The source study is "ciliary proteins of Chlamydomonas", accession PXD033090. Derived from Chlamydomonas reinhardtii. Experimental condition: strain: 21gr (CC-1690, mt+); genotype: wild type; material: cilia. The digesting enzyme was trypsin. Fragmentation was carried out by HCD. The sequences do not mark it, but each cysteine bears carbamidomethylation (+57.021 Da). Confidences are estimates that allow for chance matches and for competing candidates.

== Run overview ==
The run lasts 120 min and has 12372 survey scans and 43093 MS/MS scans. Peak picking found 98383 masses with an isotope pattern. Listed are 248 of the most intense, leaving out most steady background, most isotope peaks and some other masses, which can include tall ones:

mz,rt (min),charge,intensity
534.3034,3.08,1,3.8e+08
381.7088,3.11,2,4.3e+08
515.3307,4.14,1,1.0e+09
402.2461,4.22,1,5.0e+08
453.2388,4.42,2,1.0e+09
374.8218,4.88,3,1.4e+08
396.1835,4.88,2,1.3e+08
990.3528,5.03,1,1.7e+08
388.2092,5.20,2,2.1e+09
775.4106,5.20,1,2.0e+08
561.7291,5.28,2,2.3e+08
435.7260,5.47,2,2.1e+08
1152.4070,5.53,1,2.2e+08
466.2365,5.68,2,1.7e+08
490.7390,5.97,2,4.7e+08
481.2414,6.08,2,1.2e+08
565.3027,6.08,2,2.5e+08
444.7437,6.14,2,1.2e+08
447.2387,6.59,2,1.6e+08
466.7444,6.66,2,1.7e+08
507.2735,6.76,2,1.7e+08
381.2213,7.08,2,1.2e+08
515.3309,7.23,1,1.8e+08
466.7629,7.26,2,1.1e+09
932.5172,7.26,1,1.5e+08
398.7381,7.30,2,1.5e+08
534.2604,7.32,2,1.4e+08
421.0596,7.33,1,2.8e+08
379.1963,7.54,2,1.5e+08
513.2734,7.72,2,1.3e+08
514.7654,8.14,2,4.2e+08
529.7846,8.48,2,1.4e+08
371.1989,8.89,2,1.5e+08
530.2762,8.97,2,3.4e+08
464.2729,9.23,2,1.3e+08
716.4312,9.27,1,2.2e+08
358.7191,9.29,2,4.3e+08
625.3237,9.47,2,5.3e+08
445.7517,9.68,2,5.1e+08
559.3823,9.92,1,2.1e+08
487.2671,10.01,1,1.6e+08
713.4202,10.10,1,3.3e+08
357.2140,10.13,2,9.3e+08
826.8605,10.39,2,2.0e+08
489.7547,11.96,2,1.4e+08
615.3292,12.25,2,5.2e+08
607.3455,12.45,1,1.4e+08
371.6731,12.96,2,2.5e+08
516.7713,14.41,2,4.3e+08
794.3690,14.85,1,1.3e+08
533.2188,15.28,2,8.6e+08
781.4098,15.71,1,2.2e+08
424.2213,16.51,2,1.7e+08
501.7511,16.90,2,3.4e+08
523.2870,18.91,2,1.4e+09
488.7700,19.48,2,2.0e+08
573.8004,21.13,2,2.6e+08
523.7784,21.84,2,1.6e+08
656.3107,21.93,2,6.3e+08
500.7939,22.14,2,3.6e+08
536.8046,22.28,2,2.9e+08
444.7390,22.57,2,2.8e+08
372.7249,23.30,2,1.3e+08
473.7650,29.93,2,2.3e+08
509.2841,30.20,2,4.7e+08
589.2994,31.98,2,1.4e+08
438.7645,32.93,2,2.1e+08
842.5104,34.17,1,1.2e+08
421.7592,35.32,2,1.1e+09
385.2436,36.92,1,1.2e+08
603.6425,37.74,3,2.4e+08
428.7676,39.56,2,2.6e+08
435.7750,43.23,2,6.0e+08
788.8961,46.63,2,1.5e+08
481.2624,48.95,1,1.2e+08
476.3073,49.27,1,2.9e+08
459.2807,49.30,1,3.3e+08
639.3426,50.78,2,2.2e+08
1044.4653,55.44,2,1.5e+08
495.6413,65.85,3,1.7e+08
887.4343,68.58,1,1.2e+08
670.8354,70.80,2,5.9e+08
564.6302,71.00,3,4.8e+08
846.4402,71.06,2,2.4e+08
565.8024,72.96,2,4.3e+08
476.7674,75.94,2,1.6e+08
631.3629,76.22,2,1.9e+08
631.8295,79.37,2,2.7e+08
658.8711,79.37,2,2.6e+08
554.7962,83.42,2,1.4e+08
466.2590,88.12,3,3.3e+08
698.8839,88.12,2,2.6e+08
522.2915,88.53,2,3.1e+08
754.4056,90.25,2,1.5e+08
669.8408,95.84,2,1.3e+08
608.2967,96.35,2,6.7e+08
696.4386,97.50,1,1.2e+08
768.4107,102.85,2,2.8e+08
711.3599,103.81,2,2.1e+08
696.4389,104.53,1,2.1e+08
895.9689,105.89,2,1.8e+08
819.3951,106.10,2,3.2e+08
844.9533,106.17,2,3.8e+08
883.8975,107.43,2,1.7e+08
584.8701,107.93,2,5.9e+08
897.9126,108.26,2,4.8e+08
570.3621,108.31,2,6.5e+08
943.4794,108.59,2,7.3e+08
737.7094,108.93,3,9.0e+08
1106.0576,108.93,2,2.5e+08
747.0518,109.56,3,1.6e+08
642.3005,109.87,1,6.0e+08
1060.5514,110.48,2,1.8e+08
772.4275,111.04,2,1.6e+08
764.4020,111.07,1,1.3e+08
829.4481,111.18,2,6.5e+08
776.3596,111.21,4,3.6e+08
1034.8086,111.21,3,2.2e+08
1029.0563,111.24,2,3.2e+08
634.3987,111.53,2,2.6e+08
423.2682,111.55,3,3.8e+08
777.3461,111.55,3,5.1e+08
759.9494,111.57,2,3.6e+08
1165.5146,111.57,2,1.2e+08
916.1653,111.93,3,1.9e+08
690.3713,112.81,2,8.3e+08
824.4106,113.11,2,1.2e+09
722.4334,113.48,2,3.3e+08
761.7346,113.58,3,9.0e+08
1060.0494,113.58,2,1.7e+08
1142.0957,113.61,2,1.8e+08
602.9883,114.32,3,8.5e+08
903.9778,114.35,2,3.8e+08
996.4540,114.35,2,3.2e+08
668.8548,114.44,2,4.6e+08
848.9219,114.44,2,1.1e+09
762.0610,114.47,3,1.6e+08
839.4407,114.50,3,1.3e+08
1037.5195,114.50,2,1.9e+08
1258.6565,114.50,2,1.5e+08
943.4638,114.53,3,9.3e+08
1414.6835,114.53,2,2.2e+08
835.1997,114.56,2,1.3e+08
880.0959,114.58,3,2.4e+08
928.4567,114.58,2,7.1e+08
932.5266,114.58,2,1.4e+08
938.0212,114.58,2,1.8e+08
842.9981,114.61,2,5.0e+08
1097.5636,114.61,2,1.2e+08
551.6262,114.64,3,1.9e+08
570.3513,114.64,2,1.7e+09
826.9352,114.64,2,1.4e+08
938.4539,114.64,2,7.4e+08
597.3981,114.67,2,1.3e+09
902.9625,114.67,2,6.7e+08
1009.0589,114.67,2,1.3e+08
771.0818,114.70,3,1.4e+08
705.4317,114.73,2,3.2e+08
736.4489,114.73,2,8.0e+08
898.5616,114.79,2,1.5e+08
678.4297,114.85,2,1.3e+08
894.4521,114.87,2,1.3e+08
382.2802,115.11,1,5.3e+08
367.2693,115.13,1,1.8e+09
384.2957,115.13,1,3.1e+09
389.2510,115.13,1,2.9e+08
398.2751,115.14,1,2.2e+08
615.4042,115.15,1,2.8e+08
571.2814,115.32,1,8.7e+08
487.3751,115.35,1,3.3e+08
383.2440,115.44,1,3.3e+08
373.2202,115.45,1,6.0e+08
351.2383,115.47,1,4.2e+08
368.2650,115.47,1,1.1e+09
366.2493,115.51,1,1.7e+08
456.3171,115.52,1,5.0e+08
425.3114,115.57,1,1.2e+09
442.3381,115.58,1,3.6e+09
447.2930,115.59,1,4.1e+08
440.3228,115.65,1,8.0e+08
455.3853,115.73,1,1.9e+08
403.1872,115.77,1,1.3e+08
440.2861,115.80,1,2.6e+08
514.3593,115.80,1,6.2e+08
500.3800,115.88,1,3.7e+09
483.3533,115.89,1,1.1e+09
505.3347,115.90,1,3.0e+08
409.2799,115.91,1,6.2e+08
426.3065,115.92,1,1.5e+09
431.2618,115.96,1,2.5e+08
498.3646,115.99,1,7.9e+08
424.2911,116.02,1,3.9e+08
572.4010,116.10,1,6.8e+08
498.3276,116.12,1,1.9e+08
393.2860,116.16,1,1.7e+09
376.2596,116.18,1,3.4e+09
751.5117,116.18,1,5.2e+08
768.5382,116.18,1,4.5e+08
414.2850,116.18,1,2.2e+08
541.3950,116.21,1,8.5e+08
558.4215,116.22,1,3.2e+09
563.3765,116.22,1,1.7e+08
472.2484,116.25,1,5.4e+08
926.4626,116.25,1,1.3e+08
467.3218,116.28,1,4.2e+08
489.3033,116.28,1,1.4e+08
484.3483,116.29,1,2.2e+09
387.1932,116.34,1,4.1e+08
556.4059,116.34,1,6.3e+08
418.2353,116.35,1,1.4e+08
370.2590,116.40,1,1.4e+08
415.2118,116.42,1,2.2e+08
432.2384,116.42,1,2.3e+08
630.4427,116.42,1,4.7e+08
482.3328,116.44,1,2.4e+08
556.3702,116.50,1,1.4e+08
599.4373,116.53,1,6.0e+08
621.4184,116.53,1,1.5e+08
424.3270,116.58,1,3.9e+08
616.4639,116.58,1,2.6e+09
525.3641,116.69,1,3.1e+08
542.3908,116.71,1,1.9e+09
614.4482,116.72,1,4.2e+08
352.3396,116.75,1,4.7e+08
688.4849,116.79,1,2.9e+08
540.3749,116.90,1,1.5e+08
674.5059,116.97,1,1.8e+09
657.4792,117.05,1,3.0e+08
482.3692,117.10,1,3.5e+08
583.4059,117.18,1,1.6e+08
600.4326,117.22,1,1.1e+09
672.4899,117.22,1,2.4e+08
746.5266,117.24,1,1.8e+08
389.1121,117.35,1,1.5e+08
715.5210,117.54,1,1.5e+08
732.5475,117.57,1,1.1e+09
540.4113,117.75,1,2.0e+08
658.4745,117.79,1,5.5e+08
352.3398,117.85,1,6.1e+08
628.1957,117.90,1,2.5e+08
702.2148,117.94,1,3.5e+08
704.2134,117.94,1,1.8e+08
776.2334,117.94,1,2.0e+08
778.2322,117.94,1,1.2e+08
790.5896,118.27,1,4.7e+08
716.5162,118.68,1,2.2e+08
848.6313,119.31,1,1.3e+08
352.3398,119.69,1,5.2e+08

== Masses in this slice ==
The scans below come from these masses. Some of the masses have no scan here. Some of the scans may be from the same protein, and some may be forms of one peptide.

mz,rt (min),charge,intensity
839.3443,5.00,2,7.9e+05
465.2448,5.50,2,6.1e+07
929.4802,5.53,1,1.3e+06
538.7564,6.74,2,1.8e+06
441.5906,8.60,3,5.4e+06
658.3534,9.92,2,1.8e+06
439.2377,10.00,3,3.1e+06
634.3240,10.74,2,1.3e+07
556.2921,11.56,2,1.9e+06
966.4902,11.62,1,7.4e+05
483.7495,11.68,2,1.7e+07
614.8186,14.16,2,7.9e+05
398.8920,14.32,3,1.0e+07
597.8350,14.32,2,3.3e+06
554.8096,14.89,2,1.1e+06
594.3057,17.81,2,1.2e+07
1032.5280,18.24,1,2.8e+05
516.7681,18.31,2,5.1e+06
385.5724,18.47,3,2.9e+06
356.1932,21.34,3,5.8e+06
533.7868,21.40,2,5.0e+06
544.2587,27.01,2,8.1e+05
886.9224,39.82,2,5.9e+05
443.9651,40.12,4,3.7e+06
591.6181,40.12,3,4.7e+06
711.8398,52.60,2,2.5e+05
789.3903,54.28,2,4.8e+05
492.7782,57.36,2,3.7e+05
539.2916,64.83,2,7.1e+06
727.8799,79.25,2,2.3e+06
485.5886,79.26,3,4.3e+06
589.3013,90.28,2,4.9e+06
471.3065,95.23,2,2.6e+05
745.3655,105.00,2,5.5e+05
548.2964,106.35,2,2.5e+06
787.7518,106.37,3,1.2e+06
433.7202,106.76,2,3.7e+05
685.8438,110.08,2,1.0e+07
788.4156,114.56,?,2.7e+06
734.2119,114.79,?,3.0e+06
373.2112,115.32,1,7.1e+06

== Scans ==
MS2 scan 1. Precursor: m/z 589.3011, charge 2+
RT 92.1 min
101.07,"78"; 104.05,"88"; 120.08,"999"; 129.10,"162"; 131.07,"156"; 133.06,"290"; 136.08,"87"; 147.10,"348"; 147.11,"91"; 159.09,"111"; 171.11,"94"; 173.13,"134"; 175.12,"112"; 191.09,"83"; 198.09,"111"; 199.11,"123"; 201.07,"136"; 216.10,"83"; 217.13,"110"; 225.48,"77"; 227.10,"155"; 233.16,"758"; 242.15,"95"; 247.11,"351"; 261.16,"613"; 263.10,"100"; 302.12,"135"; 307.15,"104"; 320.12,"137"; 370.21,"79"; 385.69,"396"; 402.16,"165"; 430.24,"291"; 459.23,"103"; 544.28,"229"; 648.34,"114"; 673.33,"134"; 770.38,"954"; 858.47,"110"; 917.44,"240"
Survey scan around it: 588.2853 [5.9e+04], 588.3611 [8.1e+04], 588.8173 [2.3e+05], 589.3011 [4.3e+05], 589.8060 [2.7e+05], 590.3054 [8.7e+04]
Fragment assignments:
175.12 → y1 +R
430.24 → y4 +PTG
544.28 → y5 +N
673.33 → y6 +E
770.38 → y7 +P
385.69 → y7^2
917.44 → y8 +F
459.23 → y8^2
261.16 → b2 +LF
233.16 → a2
171.11 → internal PT-CO
199.11 → internal PT
227.10 → internal PE
120.08 → imm. F
Putative peptide: LFFPENPTGR, 0.80 / something unlisted, 0.20

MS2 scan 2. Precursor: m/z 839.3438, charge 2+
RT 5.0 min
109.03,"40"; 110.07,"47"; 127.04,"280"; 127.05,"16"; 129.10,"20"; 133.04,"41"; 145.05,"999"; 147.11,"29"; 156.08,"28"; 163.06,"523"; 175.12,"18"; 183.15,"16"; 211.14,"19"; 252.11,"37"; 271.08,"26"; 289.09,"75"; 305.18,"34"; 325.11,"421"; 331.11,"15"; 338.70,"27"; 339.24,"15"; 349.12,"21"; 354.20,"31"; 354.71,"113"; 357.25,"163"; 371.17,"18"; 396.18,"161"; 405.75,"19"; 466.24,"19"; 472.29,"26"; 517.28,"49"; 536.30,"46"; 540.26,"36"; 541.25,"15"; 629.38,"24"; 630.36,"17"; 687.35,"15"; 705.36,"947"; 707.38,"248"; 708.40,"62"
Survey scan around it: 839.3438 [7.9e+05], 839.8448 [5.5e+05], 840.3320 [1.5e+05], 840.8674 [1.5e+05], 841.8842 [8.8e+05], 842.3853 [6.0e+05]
Fragment assignments: -
Putative peptide: not identified

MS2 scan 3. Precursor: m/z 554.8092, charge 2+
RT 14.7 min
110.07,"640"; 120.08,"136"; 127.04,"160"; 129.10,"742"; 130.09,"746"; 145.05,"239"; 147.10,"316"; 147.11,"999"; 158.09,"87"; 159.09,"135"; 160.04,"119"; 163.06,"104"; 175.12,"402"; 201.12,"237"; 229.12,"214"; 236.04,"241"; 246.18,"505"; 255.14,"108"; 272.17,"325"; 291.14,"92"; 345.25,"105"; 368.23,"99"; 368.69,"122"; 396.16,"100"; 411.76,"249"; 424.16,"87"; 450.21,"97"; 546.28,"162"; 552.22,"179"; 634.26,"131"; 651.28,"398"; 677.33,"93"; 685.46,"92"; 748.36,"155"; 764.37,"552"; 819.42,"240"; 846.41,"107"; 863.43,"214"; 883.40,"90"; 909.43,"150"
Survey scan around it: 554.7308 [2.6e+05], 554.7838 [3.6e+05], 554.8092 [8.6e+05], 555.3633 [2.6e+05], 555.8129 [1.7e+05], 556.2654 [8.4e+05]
Fragment assignments:
147.11 → y1 +K
246.18 → y2 +V
345.25 → y3 +V
685.46 → y6 +QVL
411.76 → y7^2 +H
424.16 → b4
552.22 → b5 +Q
651.28 → b6 +V
764.37 → b7 +L
863.43 → b8 +V
129.10 → y1-H2O
130.09 → y1-NH3
634.26 → b6-NH3
846.41 → b8-NH3
396.16 → a4
110.07 → imm. H
Putative peptide: DGNHQVLVVK, 0.99

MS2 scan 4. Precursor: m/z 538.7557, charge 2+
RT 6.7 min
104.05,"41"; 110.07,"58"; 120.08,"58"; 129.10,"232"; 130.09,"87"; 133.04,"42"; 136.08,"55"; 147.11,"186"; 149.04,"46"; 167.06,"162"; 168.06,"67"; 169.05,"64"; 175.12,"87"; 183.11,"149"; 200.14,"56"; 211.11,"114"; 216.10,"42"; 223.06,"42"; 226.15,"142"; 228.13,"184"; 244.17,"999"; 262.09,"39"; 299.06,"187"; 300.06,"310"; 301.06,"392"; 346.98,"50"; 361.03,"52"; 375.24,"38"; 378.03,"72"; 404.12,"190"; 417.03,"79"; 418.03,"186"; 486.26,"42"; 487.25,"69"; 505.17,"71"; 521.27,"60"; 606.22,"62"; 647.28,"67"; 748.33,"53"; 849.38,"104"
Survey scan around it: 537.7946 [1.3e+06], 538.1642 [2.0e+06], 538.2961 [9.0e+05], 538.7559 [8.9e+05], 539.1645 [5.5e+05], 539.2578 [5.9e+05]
Fragment assignments:
147.11 → y1 +K
244.17 → y2 +P
487.25 → y5 +GAD
748.33 → y7 +TC
849.38 → y8 +T
228.13 → b2 +LN
647.28 → b6
129.10 → y1-H2O
130.09 → y1-NH3
226.15 → y2-H2O
211.11 → b2-NH3
200.14 → a2
404.12 → internal CGAD
133.04 → imm. C(cam)
Putative peptide: LNTTCGADPK, 0.99

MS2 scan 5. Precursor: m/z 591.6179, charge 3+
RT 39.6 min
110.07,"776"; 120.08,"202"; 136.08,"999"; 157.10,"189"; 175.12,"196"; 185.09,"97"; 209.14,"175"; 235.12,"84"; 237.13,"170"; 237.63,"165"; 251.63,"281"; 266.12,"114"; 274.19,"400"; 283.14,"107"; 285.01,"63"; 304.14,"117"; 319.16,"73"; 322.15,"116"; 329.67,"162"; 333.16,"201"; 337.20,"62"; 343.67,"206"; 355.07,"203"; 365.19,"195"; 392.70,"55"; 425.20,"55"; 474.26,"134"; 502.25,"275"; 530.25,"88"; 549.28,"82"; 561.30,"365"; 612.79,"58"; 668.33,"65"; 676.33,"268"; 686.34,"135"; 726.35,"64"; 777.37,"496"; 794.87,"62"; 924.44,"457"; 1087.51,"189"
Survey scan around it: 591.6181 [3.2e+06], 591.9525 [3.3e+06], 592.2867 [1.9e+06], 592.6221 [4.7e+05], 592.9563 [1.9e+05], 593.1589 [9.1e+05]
Fragment assignments:
175.12 → y1 +R
274.19 → y2 +V
561.30 → y5 +SAE
676.33 → y6 +D
777.37 → y7 +T
924.44 → y8 +F
1087.51 → y9 +Y
612.79 → y10^2 +H
726.35 → y13^2 +VGA
794.87 → y14^2 +H
530.25 → y14^3
185.09 → b2 +SP
322.15 → b3 +H
549.28 → b6 +VGA
686.34 → b7 +H
343.67 → b7^2
425.20 → b8^2 +Y
304.14 → b3-H2O
668.33 → b7-H2O
157.10 → a2
209.14 → internal HV-CO
235.12 → internal PH
237.13 → internal HV
266.12 → internal GAH
365.19 → internal HVGA
110.07 → imm. H
120.08 → imm. F
136.08 → imm. Y
Putative peptide: SPHVGAHYFTDSAEVR, 0.99

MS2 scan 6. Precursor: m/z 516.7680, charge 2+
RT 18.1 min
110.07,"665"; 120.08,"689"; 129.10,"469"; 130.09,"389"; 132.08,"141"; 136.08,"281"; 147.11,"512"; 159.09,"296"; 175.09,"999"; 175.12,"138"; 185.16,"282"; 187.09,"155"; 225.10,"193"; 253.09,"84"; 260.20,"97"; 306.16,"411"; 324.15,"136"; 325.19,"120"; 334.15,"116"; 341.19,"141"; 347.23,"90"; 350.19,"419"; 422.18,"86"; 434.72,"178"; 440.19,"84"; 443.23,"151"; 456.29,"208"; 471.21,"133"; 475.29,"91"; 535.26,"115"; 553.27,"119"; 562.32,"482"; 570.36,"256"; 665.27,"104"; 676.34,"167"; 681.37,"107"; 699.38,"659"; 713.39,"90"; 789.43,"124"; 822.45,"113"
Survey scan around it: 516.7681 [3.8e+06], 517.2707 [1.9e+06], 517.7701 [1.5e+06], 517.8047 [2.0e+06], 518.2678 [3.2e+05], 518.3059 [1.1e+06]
Fragment assignments:
147.11 → y1 +K
260.20 → y2 +L
347.23 → y3 +S
475.29 → y4 +Q
562.32 → y5 +S
699.38 → y6 +H
350.19 → y6^2
443.23 → y7^2 +W
334.15 → b2 +FW
471.21 → b3 +H
129.10 → y1-H2O
130.09 → y1-NH3
681.37 → y6-H2O
341.19 → y6-H2O^2
434.72 → y7-NH3^2
306.16 → a2
225.10 → internal HS
324.15 → internal WH
440.19 → internal HSQS
110.07 → imm. H
120.08 → imm. F
159.09 → imm. W
Putative peptide: FWHSQSLK, 0.99

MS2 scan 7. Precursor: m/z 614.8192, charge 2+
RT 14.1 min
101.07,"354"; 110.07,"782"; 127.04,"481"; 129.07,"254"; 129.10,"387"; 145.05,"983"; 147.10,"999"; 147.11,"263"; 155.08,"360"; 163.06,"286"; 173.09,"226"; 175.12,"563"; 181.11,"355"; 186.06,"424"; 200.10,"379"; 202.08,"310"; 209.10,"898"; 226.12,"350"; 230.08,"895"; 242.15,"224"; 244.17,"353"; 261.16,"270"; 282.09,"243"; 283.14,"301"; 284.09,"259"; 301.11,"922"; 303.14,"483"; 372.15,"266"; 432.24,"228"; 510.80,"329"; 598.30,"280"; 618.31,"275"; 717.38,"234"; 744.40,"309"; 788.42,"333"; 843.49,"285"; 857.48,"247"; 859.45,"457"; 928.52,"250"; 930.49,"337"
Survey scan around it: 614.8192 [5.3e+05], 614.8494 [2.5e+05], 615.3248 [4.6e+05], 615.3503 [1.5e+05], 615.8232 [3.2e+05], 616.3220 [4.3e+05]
Fragment assignments:
147.11 → y1 +K
261.16 → y2 +N
744.40 → y6
857.48 → y7 +L
928.52 → y8 +A
230.08 → b2 +ND
301.11 → b3 +A
372.15 → b4 +A
129.10 → y1-H2O
284.09 → b3-NH3
202.08 → a2
101.07 → imm. Q
Putative peptide: NDAALQNQINK, 0.99

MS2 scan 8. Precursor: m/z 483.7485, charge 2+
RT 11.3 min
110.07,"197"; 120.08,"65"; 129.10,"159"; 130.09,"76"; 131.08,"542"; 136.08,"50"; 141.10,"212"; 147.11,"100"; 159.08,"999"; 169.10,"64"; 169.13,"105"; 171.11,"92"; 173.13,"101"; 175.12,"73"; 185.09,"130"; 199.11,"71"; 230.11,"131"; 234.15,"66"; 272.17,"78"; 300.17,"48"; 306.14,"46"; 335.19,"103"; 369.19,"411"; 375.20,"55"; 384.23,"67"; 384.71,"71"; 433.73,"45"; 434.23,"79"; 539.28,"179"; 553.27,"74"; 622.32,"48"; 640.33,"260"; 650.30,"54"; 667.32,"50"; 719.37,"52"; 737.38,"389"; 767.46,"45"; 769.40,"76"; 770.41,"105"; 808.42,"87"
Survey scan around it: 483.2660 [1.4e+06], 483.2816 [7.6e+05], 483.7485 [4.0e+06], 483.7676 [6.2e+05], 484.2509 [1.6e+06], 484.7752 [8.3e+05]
Fragment assignments:
147.11 → y1 +K
234.15 → y2 +S
335.19 → y3 +T
539.28 → y5 +GF
640.33 → y6 +T
737.38 → y7 +P
369.19 → y7^2
808.42 → y8 +A
159.08 → b2 +SA
230.11 → b3 +A
129.10 → y1-H2O
130.09 → y1-NH3
622.32 → y6-H2O
719.37 → y7-H2O
131.08 → a2
141.10 → internal AP-CO
169.10 → internal AP
171.11 → internal PT-CO
199.11 → internal PT
306.14 → internal TGF
120.08 → imm. F
Putative peptide: SAAPTGFTSK, 0.99

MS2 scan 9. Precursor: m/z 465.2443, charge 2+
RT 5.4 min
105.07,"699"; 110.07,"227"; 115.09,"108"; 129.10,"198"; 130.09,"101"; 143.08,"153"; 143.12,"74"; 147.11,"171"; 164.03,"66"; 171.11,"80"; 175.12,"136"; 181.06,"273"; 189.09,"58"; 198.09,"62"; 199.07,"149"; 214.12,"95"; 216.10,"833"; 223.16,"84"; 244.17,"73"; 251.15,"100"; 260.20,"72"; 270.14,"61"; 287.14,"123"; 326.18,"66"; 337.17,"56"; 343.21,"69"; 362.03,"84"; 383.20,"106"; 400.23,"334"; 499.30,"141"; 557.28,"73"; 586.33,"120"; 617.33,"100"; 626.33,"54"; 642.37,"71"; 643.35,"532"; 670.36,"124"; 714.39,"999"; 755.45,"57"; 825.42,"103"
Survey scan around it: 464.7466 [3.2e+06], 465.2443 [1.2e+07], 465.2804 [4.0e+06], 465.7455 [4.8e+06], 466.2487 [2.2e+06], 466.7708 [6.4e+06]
Fragment assignments:
175.12 → y1 +R
343.21 → y3 +PA
400.23 → y4 +G
499.30 → y5 +V
586.33 → y6 +S
643.35 → y7 +G
714.39 → y8 +A
216.10 → b2 +SQ
287.14 → b3 +A
326.18 → y3-NH3
383.20 → y4-NH3
825.42 → y9-NH3
198.09 → b2-H2O
199.07 → b2-NH3
Putative peptide: SQAGSVGPAR, 0.99

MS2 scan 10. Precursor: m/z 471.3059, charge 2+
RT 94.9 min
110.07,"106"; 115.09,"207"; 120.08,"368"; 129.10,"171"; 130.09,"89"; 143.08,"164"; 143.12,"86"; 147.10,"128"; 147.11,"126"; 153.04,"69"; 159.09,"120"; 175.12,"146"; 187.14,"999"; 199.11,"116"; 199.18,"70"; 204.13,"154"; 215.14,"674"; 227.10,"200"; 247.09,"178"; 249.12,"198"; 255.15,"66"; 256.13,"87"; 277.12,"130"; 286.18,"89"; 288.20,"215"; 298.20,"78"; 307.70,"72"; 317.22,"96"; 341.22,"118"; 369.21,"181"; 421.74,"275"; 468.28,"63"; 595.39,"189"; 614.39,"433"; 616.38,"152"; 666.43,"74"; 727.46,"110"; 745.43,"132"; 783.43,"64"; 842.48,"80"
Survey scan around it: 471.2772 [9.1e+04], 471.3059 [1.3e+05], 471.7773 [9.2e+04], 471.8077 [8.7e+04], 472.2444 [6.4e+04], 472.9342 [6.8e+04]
Fragment assignments:
147.11 → y1 +K
614.39 → y5
307.70 → y5^2
215.14 → b2 +IT
129.10 → y1-H2O
130.09 → y1-NH3
187.14 → a2
468.28 → internal LEPK
Putative peptide: ITLLEPKK, 0.30 / something unlisted, 0.70
Probable second peptide in the scan: VPELWLGK/2 at m/z 471.28, with y2 204.13, y3 317.22, y5 616.38, y6 745.43, y7 842.48

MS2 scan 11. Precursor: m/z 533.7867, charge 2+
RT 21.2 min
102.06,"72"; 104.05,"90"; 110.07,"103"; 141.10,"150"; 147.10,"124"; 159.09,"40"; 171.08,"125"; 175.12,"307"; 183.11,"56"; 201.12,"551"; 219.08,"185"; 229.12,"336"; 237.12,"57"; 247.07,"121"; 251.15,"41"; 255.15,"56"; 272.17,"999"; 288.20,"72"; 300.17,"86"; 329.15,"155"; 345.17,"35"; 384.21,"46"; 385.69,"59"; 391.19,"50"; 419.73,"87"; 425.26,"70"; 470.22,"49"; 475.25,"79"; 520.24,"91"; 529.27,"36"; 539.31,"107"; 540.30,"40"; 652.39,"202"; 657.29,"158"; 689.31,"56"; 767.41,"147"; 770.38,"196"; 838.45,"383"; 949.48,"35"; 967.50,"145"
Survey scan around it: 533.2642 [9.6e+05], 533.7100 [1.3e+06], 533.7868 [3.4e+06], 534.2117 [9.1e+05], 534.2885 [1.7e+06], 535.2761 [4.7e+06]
Fragment assignments:
175.12 → y1 +R
288.20 → y2 +L
425.26 → y3 +H
539.31 → y4 +N
652.39 → y5 +L
767.41 → y6 +D
384.21 → y6^2
838.45 → y7 +A
419.73 → y7^2
967.50 → y8 +E
229.12 → b2 +VE
949.48 → y8-H2O
475.25 → y8-H2O^2
201.12 → a2
251.15 → internal HL
102.06 → imm. E
110.07 → imm. H
Putative peptide: VEADLNHLR, 0.99

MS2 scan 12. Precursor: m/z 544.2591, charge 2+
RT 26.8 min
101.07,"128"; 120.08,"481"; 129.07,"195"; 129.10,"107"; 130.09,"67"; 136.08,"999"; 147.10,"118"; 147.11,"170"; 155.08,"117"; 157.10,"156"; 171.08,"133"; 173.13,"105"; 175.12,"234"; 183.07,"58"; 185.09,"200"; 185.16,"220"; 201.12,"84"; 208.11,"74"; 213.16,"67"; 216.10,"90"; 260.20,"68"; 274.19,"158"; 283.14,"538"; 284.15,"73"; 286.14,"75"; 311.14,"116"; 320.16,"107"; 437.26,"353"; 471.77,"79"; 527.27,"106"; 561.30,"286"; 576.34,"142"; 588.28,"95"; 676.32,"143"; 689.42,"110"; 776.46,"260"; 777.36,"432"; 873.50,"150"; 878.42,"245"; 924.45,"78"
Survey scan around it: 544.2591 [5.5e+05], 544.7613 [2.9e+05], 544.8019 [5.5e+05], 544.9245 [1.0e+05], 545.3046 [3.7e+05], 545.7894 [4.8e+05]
Relative to scan 5, this peptide measures about 685.33 Da lighter. Recurring here: scan 5's y1, y2, y5, y6, y7 and y8.
Fragment assignments:
175.12 → y1 +R
274.19 → y2 +V
561.30 → y5 +SAE
676.32 → y6 +D
777.36 → y7 +T
924.45 → y8 +F
311.14 → b2 +YF
283.14 → a2
120.08 → imm. F
136.08 → imm. Y
Putative peptide: YFTDSAEVR, 0.99

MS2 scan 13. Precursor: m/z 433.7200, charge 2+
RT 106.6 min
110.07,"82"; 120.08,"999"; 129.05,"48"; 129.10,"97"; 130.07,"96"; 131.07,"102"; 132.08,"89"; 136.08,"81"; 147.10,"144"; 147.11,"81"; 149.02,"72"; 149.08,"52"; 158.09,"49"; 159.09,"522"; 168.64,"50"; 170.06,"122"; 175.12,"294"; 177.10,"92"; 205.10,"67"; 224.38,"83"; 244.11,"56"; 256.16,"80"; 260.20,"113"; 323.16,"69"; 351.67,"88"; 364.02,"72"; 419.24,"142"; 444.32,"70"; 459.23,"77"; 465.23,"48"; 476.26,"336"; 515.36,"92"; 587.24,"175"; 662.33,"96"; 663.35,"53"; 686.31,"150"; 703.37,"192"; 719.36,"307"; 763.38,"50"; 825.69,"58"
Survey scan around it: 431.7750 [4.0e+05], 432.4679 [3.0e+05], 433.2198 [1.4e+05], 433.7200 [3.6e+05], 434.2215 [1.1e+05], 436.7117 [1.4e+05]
Fragment assignments:
175.12 → y1 +R
419.24 → y3 +PF
476.26 → y4 +G
662.33 → y5 +W
719.36 → y6 +G
205.10 → b2 +FG
158.09 → y1-NH3
459.23 → y4-NH3
323.16 → y5-NH3^2
351.67 → y6-NH3^2
177.10 → a2
244.11 → internal GW
120.08 → imm. F
159.09 → imm. W
Putative peptide: FGWGPFR, 0.90

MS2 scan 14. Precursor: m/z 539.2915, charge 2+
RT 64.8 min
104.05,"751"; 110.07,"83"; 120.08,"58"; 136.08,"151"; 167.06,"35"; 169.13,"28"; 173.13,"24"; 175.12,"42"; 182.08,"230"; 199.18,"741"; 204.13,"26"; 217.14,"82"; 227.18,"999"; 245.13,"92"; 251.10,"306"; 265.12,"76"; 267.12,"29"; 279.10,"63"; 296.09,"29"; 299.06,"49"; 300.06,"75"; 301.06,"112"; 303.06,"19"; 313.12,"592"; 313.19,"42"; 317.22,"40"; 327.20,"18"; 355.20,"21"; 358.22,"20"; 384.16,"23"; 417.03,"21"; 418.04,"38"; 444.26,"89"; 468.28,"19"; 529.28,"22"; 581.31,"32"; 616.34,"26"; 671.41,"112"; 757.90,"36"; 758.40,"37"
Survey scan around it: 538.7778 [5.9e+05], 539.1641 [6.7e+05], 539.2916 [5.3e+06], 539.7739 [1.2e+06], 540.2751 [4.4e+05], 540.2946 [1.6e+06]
Fragment assignments: -
Putative peptide: no reliable match

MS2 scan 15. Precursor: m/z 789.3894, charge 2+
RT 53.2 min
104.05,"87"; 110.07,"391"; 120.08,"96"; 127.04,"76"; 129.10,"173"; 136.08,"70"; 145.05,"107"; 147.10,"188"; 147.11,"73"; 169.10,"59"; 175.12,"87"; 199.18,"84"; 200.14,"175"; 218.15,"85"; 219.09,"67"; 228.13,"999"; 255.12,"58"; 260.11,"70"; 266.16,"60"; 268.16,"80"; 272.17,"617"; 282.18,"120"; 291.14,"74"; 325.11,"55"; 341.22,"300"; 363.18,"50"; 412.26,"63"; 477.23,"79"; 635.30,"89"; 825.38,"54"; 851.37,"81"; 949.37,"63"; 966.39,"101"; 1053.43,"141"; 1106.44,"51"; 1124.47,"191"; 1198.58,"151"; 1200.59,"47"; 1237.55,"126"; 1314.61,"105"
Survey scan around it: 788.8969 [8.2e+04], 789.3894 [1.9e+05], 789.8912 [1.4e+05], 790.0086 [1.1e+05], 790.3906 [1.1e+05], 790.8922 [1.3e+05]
Fragment assignments: -
Putative peptide: none found

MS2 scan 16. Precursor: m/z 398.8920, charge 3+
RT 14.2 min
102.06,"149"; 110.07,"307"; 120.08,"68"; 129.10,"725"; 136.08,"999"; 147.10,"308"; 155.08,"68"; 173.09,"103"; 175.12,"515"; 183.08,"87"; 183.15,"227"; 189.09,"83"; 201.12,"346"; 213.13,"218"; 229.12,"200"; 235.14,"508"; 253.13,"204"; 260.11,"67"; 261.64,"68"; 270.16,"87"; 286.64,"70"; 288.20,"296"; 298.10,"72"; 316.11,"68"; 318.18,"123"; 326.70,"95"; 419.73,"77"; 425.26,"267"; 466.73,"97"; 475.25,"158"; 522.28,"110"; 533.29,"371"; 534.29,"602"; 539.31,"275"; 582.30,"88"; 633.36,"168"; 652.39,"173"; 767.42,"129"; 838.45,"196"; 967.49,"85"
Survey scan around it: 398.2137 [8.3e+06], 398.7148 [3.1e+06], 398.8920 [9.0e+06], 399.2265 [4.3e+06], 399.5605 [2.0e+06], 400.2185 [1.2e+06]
Against scan 11, this peptide measures about 128.10 Da heavier. Recurring here: that scan's y2, y3, y4, y5, y6, y7, y7^2 and y8.
Fragment assignments:
175.12 → y1 +R
288.20 → y2 +L
425.26 → y3 +H
213.13 → y3^2
539.31 → y4 +N
270.16 → y4^2
652.39 → y5 +L
326.70 → y5^2
767.42 → y6 +D
838.45 → y7 +A
419.73 → y7^2
967.49 → y8 +E
522.28 → y4-NH3
261.64 → y4-NH3^2
318.18 → y5-NH3^2
475.25 → y8-H2O^2
298.10 → internal EAD-H2O
316.11 → internal EAD
102.06 → imm. E
110.07 → imm. H
Putative peptide: KVEADLNHLR, 0.99

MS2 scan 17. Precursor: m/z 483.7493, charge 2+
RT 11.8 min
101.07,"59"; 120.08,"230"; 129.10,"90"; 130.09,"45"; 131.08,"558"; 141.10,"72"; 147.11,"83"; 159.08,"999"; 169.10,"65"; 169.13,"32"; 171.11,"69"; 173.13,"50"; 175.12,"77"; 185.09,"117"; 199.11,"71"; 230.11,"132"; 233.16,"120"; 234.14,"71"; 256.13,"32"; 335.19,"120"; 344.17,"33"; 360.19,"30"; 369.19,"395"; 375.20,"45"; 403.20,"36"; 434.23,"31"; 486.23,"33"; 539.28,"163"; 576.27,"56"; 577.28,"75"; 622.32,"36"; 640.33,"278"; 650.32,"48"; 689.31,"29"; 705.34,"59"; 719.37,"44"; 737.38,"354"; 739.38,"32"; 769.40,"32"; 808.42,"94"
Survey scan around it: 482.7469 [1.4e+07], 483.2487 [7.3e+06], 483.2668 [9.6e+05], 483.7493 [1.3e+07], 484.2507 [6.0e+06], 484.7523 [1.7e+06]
The same precursor as scan 8. Shared peaks include scan 8's y1, y2, y3, y5, y6, y7, y7^2 and y8.
Fragment assignments:
147.11 → y1 +K
234.14 → y2 +S
335.19 → y3 +T
539.28 → y5 +GF
640.33 → y6 +T
737.38 → y7 +P
369.19 → y7^2
808.42 → y8 +A
159.08 → b2 +SA
230.11 → b3 +A
129.10 → y1-H2O
130.09 → y1-NH3
622.32 → y6-H2O
719.37 → y7-H2O
360.19 → y7-H2O^2
131.08 → a2
141.10 → internal AP-CO
169.10 → internal AP
171.11 → internal PT-CO
199.11 → internal PT
256.13 → internal PTG
403.20 → internal PTGF
120.08 → imm. F
Putative peptide: SAAPTGFTSK, 0.99

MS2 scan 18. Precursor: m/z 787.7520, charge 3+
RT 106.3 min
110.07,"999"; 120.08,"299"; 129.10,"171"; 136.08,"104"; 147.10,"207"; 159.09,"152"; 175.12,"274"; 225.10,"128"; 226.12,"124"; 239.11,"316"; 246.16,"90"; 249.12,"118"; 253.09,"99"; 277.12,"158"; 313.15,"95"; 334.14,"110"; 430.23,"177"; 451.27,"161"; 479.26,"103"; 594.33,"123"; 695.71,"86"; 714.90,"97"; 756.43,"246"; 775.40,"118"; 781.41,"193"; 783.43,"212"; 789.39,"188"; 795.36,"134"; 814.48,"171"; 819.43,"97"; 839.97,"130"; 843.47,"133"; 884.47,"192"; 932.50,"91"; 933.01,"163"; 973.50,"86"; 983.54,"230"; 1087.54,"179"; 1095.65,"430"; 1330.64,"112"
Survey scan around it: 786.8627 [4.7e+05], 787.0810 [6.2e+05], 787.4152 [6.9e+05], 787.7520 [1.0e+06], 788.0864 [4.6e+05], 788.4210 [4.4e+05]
Fragment assignments:
175.12 → y1 +R
756.43 → y7
843.47 → y8 +S
1087.54 → y10 +DE
1330.64 → y12 +DK
884.47 → y17^2
239.11 → b2 +HT
594.33 → b5 +IEL
819.43 → b8 +PAG
932.50 → b9 +L
226.12 → internal PAG
313.15 → internal SPQ
110.07 → imm. H
Putative peptide: HTIELPAGLVDKDESPQTAALR, 0.90

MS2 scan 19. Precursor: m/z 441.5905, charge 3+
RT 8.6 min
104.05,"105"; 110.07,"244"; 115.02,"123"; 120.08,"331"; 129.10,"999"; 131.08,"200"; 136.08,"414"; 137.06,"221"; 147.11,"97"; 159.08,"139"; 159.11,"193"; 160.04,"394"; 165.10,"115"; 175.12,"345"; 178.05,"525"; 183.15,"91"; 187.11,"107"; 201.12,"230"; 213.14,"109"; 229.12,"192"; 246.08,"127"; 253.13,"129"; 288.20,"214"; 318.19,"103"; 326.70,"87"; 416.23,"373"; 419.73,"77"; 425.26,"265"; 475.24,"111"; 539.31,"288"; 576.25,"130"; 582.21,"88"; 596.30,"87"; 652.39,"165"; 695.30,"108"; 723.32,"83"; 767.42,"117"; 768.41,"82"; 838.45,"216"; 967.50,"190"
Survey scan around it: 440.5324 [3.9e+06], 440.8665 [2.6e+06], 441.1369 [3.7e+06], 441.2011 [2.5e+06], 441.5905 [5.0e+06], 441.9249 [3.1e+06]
Against scan 16, the neutral mass is about 128.10 Da heavier. The peaks in common include scan 16's y3^2, y4, y5, y5^2, y6, y7, y7^2 and y8.
Fragment assignments:
175.12 → y1 +R
288.20 → y2 +L
425.26 → y3 +H
213.14 → y3^2
539.31 → y4 +N
652.39 → y5 +L
326.70 → y5^2
767.42 → y6 +D
838.45 → y7 +A
419.73 → y7^2
967.50 → y8 +E
129.10 → b2^2 +KK
318.19 → y5-NH3^2
475.24 → y8-H2O^2
201.12 → internal VE-CO
229.12 → internal VE
110.07 → imm. H
Putative peptide: KKVEADLNHLR, 0.99

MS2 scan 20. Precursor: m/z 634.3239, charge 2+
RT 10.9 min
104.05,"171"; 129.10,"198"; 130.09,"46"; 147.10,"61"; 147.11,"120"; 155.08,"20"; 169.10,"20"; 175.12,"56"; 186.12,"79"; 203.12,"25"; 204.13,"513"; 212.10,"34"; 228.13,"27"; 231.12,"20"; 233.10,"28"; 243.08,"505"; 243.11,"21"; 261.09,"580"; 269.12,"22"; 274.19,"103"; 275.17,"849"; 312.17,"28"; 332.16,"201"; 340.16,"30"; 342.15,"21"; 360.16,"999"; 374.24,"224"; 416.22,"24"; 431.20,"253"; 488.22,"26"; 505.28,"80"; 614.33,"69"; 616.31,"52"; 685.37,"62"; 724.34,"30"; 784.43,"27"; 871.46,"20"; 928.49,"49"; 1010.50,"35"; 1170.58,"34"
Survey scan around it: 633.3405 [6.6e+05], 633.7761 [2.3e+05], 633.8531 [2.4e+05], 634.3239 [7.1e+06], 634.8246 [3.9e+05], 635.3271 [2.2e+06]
Fragment assignments:
175.12 → y1 +R
416.22 → y4 +PSG
614.33 → y6 +PT
685.37 → y7 +A
784.43 → y8 +V
871.46 → y9 +S
928.49 → y10 +G
1170.58 → y14
155.08 → b2 +PG
212.10 → b3 +G
269.12 → b4 +G
340.16 → b5 +A
312.17 → a5
Putative peptide: PGGGAGSVAPTPSGR, 0.90

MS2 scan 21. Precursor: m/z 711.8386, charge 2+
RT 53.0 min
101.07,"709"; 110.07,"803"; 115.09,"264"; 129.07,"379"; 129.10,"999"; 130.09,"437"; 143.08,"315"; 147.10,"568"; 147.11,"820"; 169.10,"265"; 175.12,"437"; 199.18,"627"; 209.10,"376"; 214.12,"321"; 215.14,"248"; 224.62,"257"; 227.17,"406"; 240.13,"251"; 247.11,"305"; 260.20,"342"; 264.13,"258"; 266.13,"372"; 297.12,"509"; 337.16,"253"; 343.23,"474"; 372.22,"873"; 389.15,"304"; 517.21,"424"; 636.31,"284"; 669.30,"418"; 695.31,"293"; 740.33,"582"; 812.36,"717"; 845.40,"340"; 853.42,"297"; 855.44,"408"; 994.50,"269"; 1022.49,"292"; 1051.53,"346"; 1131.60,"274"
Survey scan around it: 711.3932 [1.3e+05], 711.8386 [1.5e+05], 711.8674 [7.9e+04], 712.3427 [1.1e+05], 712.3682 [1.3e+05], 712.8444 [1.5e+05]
Fragment assignments:
147.11 → y1 +K
669.30 → y5
740.33 → y6 +A
853.42 → y7 +L
1051.53 → y9 +PT
129.10 → y1-H2O
130.09 → y1-NH3
297.12 → b3-H2O
101.07 → imm. Q
Putative peptide: EGQGPTLASCFQK, 0.90

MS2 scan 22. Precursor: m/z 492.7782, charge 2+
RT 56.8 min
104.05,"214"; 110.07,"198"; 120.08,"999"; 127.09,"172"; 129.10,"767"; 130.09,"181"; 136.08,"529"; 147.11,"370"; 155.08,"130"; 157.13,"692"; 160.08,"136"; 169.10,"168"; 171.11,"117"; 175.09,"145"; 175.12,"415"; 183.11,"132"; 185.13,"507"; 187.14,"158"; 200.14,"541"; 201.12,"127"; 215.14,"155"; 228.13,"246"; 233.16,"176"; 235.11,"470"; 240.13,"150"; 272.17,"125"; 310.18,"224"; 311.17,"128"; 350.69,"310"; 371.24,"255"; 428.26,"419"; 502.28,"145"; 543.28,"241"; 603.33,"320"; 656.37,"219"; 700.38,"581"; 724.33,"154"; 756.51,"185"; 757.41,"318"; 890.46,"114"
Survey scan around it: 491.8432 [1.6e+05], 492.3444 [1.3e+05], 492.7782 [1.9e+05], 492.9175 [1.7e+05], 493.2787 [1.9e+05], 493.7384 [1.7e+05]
Fragment assignments:
175.12 → y1 +R
272.17 → y2 +P
371.24 → y3 +V
428.26 → y4 +G
543.28 → y5 +D
656.37 → y6 +I
757.41 → y7 +T
228.13 → b2 +NL
311.17 → b3-H2O
200.14 → a2
Putative peptide: NLTIDGVPR, 0.99

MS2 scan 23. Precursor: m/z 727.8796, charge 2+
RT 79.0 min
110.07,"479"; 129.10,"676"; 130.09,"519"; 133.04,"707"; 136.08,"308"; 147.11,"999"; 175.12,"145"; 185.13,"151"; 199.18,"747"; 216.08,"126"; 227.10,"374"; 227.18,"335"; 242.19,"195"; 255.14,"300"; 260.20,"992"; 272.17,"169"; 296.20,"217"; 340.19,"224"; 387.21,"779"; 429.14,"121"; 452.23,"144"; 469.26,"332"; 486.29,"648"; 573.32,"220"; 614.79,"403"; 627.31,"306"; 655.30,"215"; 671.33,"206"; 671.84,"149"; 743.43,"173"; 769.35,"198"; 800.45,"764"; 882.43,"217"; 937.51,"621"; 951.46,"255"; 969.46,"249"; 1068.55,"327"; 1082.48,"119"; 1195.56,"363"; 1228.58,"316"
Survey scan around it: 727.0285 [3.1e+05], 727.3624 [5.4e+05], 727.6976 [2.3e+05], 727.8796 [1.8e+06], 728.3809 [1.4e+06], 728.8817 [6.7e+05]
Fragment assignments:
147.11 → y1 +K
260.20 → y2 +L
486.29 → y4 +PE
573.32 → y5 +S
743.43 → y7 +GL
800.45 → y8 +G
937.51 → y9 +H
469.26 → y9^2
1068.55 → y10 +M
1228.58 → y11 +C
614.79 → y11^2
671.33 → y12^2 +L
227.18 → b2 +IL
387.21 → b3 +C
655.30 → b5 +MH
769.35 → b7 +GG
882.43 → b8 +L
969.46 → b9 +S
1195.56 → b11 +PE
129.10 → y1-H2O
130.09 → y1-NH3
242.19 → y2-H2O
951.46 → b9-H2O
199.18 → a2
627.31 → a5
227.10 → internal PE
340.19 → internal PEL
429.14 → internal CMH
110.07 → imm. H
133.04 → imm. C(cam)
Putative peptide: ILCMHGGLSPELK, 0.99

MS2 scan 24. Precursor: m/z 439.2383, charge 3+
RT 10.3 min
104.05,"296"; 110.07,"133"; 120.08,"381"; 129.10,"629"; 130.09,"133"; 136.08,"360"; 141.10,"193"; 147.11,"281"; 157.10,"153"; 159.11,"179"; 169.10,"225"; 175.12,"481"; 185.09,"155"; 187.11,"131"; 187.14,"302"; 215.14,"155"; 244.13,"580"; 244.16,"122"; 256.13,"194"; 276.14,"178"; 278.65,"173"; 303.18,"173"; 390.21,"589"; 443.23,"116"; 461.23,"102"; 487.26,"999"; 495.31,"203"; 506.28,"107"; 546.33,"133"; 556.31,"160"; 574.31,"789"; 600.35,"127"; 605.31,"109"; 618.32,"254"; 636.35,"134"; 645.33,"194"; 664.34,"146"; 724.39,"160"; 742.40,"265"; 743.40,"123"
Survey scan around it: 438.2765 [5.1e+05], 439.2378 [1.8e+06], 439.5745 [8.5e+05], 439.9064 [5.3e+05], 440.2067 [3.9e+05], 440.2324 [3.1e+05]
Fragment assignments:
175.12 → y1 +R
303.18 → y3 +AG
390.21 → y4 +S
487.26 → y5 +P
244.13 → y5^2
645.33 → y7 +AS
461.23 → b5
574.31 → b6 +L
742.40 → b8 +PA
278.65 → y6-H2O^2
169.10 → b2-NH3
256.13 → b3-NH3
443.23 → b5-H2O
556.31 → b6-H2O
724.39 → b8-H2O
546.33 → a6
157.10 → internal SP-CO
185.09 → internal SP
Putative peptide: KGSTSLPASPSAGR, 0.99

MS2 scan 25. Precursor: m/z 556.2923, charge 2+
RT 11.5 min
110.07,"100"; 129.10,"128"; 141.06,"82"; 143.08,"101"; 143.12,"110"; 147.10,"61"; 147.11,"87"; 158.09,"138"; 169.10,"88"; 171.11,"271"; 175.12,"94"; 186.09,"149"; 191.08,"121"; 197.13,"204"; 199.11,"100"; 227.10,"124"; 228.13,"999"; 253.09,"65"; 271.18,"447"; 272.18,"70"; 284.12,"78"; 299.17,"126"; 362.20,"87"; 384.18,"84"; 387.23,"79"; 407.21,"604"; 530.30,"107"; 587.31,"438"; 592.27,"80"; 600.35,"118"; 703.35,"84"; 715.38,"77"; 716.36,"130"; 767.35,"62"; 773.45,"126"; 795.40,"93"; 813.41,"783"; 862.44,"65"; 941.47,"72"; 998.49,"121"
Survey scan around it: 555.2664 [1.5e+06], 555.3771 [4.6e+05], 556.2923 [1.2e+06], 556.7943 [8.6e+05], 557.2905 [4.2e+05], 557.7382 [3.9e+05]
Fragment assignments: -
Putative peptide: no peptide assigned

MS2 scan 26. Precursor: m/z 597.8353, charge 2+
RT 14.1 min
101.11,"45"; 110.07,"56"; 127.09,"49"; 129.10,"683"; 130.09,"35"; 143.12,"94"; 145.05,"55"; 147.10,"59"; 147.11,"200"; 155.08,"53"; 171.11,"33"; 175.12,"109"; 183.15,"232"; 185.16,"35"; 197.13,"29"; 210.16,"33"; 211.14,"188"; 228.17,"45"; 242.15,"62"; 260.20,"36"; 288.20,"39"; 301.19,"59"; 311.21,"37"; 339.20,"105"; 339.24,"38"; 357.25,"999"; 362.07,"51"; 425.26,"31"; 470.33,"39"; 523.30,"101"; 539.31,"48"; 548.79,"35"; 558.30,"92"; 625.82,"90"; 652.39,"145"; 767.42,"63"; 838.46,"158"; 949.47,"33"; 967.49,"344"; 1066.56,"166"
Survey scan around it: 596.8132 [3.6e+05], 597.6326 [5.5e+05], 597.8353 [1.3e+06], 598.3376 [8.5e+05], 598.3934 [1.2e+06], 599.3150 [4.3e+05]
The same neutral mass as scan 16, at another charge and at about the same time. Shared peaks include scan 16's y1, y2, y3, y4, y5, y6, y7 and y8.
Fragment assignments:
175.12 → y1 +R
288.20 → y2 +L
425.26 → y3 +H
539.31 → y4 +N
652.39 → y5 +L
767.42 → y6 +D
838.46 → y7 +A
967.49 → y8 +E
1066.56 → y9 +V
228.17 → b2 +KV
949.47 → y8-H2O
210.16 → b2-H2O
211.14 → b2-NH3
339.20 → b3-H2O
101.11 → a1
110.07 → imm. H
Putative peptide: KVEADLNHLR, 0.99

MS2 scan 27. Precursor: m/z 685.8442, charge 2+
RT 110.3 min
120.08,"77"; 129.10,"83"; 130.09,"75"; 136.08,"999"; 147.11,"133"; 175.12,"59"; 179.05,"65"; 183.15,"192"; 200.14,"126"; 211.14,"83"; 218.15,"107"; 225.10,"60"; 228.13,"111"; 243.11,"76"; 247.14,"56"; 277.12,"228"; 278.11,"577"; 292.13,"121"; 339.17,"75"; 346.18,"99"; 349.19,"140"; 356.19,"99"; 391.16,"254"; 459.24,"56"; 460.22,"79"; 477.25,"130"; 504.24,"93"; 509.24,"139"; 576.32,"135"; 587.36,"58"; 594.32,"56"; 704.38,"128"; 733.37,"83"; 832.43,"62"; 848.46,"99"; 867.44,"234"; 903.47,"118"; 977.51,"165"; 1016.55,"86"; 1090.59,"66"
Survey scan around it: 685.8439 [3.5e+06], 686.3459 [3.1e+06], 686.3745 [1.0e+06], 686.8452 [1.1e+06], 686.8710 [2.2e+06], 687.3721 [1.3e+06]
Fragment assignments:
147.11 → y1 +K
218.15 → y2 +A
349.19 → y3 +M
477.25 → y4 +Q
576.32 → y5 +V
704.38 → y6 +Q
867.44 → y7 +Y
277.12 → b2 +(ac)-AY
391.16 → b3 +N
504.24 → b4 +L
129.10 → y1-H2O
130.09 → y1-NH3
200.14 → y2-H2O
459.24 → y4-H2O
460.22 → y4-NH3
228.13 → internal NL
278.11 → internal YN
292.13 → internal YQ
356.19 → internal QVQ
136.08 → imm. Y
Putative peptide: (ac)-AYNLYQVQMAK, 0.99

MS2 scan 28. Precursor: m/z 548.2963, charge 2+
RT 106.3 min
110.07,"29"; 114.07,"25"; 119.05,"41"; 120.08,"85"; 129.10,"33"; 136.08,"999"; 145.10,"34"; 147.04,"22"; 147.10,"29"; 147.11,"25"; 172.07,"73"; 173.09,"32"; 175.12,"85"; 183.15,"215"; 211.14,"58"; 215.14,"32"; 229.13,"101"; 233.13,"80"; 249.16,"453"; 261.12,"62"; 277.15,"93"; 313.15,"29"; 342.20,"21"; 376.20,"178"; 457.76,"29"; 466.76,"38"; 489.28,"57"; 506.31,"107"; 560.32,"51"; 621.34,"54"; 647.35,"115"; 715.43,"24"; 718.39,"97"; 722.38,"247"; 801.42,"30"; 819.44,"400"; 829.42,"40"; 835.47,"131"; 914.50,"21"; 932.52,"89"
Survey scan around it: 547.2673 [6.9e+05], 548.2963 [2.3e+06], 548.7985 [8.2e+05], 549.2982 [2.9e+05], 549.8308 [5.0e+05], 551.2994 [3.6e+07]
Fragment assignments:
175.12 → y1 +R
506.31 → y4 +LAF
621.34 → y5 +D
722.38 → y6 +T
835.47 → y7 +I
932.52 → y8 +P
466.76 → y8^2
261.12 → b2 +YP
376.20 → y3-NH3
489.28 → y4-NH3
914.50 → y8-H2O
457.76 → y8-H2O^2
233.13 → a2
183.15 → internal PI-CO
211.14 → internal PI
215.14 → internal IT
120.08 → imm. F
136.08 → imm. Y
Putative peptide: YPITDLAFR, 0.99

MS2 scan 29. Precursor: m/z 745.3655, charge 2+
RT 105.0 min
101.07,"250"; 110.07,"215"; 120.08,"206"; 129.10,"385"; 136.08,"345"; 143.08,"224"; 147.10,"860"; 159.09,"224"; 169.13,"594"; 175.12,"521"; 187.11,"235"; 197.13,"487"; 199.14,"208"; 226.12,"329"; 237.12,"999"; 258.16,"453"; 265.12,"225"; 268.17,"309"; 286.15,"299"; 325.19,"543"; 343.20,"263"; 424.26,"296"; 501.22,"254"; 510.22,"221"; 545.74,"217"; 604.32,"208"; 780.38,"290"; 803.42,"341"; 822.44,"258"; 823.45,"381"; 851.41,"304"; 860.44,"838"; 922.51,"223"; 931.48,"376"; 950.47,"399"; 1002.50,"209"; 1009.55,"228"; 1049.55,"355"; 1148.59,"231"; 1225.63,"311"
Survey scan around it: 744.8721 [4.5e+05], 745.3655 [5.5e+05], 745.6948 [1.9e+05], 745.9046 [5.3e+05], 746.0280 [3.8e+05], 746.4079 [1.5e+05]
Fragment assignments:
175.12 → y1 +R
823.45 → y7
922.51 → y8 +V
1009.55 → y9 +S
1225.63 → y11 +DT
265.12 → b2 +TY
604.32 → y11-H2O^2
237.12 → a2
120.08 → imm. F
136.08 → imm. Y
Putative peptide: TYDTSVSSVN(deam)LFR, 0.60 / something unlisted, 0.40

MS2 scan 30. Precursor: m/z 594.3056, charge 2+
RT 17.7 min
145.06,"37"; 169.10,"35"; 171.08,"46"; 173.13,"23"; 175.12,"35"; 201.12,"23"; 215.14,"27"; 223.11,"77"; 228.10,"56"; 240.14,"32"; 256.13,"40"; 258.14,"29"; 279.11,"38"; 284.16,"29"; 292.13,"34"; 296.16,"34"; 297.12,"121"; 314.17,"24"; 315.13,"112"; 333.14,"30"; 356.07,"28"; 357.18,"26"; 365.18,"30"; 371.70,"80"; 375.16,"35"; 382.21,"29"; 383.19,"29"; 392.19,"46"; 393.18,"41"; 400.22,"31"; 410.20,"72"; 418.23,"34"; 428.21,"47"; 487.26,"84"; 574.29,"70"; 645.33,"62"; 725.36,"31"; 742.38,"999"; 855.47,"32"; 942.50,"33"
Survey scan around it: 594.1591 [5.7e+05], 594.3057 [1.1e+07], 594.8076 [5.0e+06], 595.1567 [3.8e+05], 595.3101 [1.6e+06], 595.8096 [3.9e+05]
Compared with scan 24, this peptide measures about 128.10 Da lighter. Shared peaks include that scan's y1, y5 and y7. Shifted by that mass: that scan's b5 to 333.14 (b4 here).
Fragment assignments:
175.12 → y1 +R
487.26 → y5
574.29 → y6 +S
645.33 → y7 +A
742.38 → y8 +P
371.70 → y8^2
855.47 → y9 +L
942.50 → y10 +S
145.06 → b2 +GS
333.14 → b4 +TS
725.36 → y8-NH3
228.10 → b3-H2O
315.13 → b4-H2O
428.21 → b5-H2O
169.10 → internal PA
173.13 → internal SL-CO
201.12 → internal SL
256.13 → internal PAS
Putative peptide: GSTSLPASPSAGR, 0.99

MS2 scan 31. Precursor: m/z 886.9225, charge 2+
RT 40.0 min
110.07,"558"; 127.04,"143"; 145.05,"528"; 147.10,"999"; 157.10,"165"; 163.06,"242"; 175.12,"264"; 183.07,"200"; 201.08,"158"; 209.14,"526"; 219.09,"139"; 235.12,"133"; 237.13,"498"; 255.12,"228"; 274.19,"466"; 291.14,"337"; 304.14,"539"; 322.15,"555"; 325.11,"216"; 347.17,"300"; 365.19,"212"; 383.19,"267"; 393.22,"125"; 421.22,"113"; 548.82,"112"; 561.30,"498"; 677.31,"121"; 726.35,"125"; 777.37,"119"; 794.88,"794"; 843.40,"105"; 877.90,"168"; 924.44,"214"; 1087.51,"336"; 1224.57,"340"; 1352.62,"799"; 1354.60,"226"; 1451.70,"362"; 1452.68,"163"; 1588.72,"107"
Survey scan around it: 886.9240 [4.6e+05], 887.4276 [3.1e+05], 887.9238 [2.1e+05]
Same neutral mass as scan 5, in a different charge state and at about the same time. Shared peaks include that scan's y1, y2, y5, y7, y8, y9, y13^2 and y14^2.
Fragment assignments:
175.12 → y1 +R
274.19 → y2 +V
561.30 → y5 +SAE
777.37 → y7 +TD
924.44 → y8 +F
1087.51 → y9 +Y
1224.57 → y10 +H
1352.62 → y12 +GA
1451.70 → y13 +V
726.35 → y13^2
1588.72 → y14 +H
794.88 → y14^2
843.40 → y15^2 +P
322.15 → b3 +SPH
421.22 → b4 +V
304.14 → b3-H2O
157.10 → a2
393.22 → a4
877.90 → precursor-H2O^2
209.14 → internal HV-CO
235.12 → internal PH
237.13 → internal HV
365.19 → internal HVGA
110.07 → imm. H
Putative peptide: SPHVGAHYFTDSAEVR, 0.99

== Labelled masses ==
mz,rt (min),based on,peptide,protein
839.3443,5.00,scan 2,no label,-
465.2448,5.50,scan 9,SQAGSVGPAR,Uncharacterized protein (A8JEB9)
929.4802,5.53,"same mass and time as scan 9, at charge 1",SQAGSVGPAR,Uncharacterized protein (A8JEB9)
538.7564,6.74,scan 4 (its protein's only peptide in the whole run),LNTTCGADPK,PhoD-like phosphatase domain-containing protein (A0A2K3E7N6) (rests on one peptide)
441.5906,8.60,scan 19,KKVEADLNHLR,Uncharacterized protein (A8JEB9)
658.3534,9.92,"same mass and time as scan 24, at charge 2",KGSTSLPASPSAGR,Uncharacterized protein (A8JEB9)
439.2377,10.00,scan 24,KGSTSLPASPSAGR,Uncharacterized protein (A8JEB9)
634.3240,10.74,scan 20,PGGGAGSVAPTPSGR,Flagellar associated protein (A0A2K3DQ36)
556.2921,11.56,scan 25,no label,-
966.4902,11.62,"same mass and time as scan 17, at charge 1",SAAPTGFTSK,Uncharacterized protein (A8JEB9)
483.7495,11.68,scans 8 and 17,SAAPTGFTSK,Uncharacterized protein (A8JEB9)
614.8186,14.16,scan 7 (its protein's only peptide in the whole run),NDAALQNQINK,Uncharacterized protein (A0A2K3DML0) (rests on one peptide)
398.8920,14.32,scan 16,KVEADLNHLR,Uncharacterized protein (A8JEB9)
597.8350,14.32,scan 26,KVEADLNHLR,Uncharacterized protein (A8JEB9)
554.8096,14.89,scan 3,DGNHQVLVVK,Nudix hydrolase domain-containing protein (A0A2K3CTD0)
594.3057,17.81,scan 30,GSTSLPASPSAGR,Uncharacterized protein (A8JEB9)
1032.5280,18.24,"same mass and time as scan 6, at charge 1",FWHSQSLK,Uncharacterized protein (A8JEB9)
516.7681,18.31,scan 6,FWHSQSLK,Uncharacterized protein (A8JEB9)
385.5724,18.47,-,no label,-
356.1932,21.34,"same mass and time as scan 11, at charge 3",VEADLNHLR,Uncharacterized protein (A8JEB9)
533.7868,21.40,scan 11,VEADLNHLR,Uncharacterized protein (A8JEB9)
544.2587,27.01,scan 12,YFTDSAEVR,Uncharacterized protein (A8JEB9)
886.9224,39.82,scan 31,SPHVGAHYFTDSAEVR,Uncharacterized protein (A8JEB9)
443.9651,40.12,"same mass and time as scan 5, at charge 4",SPHVGAHYFTDSAEVR,Uncharacterized protein (A8JEB9)
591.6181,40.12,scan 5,SPHVGAHYFTDSAEVR,Uncharacterized protein (A8JEB9)
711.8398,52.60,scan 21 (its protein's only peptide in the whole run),EGQGPTLASCFQK,ABM domain-containing protein (A0A2K3DYN5) (rests on one peptide)
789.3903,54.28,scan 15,no label,-
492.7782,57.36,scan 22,NLTIDGVPR,Flagellar associated protein (A0A2K3DQ36)
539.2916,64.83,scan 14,no label,-
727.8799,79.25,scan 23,ILCMHGGLSPELK,Serine/threonine-protein phosphatase (Q9XGU3)
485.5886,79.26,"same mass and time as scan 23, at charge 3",ILCMHGGLSPELK,Serine/threonine-protein phosphatase (Q9XGU3)
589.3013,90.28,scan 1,LFFPENPTGR (uncertain),"Flagellar associated protein (A0A2K3DQ36), if the peptide is right"
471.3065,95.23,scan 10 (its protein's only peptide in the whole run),ITLLEPKK (only a guess),"PSBS1 (or a close relative), if the peptide is right (rests on one peptide)"
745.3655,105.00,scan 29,TYDTSVSSVN(deam)LFR (uncertain),"Flagellar associated protein (A0A2K3DQ36), if the peptide is right"
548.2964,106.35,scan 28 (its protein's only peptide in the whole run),YPITDLAFR,Putative sphingomylinase (Q0ZAI8) (rests on one peptide)
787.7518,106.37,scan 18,HTIELPAGLVDKDESPQTAALR,Nudix hydrolase domain-containing protein (A0A2K3CTD0)
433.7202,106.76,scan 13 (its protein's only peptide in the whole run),FGWGPFR,RING-type E3 ubiquitin transferase (A0A2K3D8C4) (rests on one peptide)
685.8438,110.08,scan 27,(ac)-AYNLYQVQMAK,Uncharacterized protein (A8JEB9)
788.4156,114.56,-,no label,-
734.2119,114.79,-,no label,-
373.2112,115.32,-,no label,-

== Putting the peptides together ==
- Scans 3 and 18: 2 peptides of Nudix hydrolase domain-containing protein (CHLRE_16g658075v5, A0A2K3CTD0). These scans cover residues 78-87 and 96-117 of its 228 residues.
- Scans 5, 6, 8, 9, 11, 12, 16, 17, 19, 24, 26, 27, 30 and 31: 11 peptides of Uncharacterized protein (CHLRE_15g637050v5, A8JEB9). These scans cover residues 2-12, 28-84 and 107-117 of its 122 residues.
- Scans 20 and 22: 2 peptides of Flagellar associated protein (CHLRE_06g285900v5, A0A2K3DQ36). These scans cover residues 102-116 and 2045-2053 of its 2161 residues. Scans 1 and 29 may belong here too.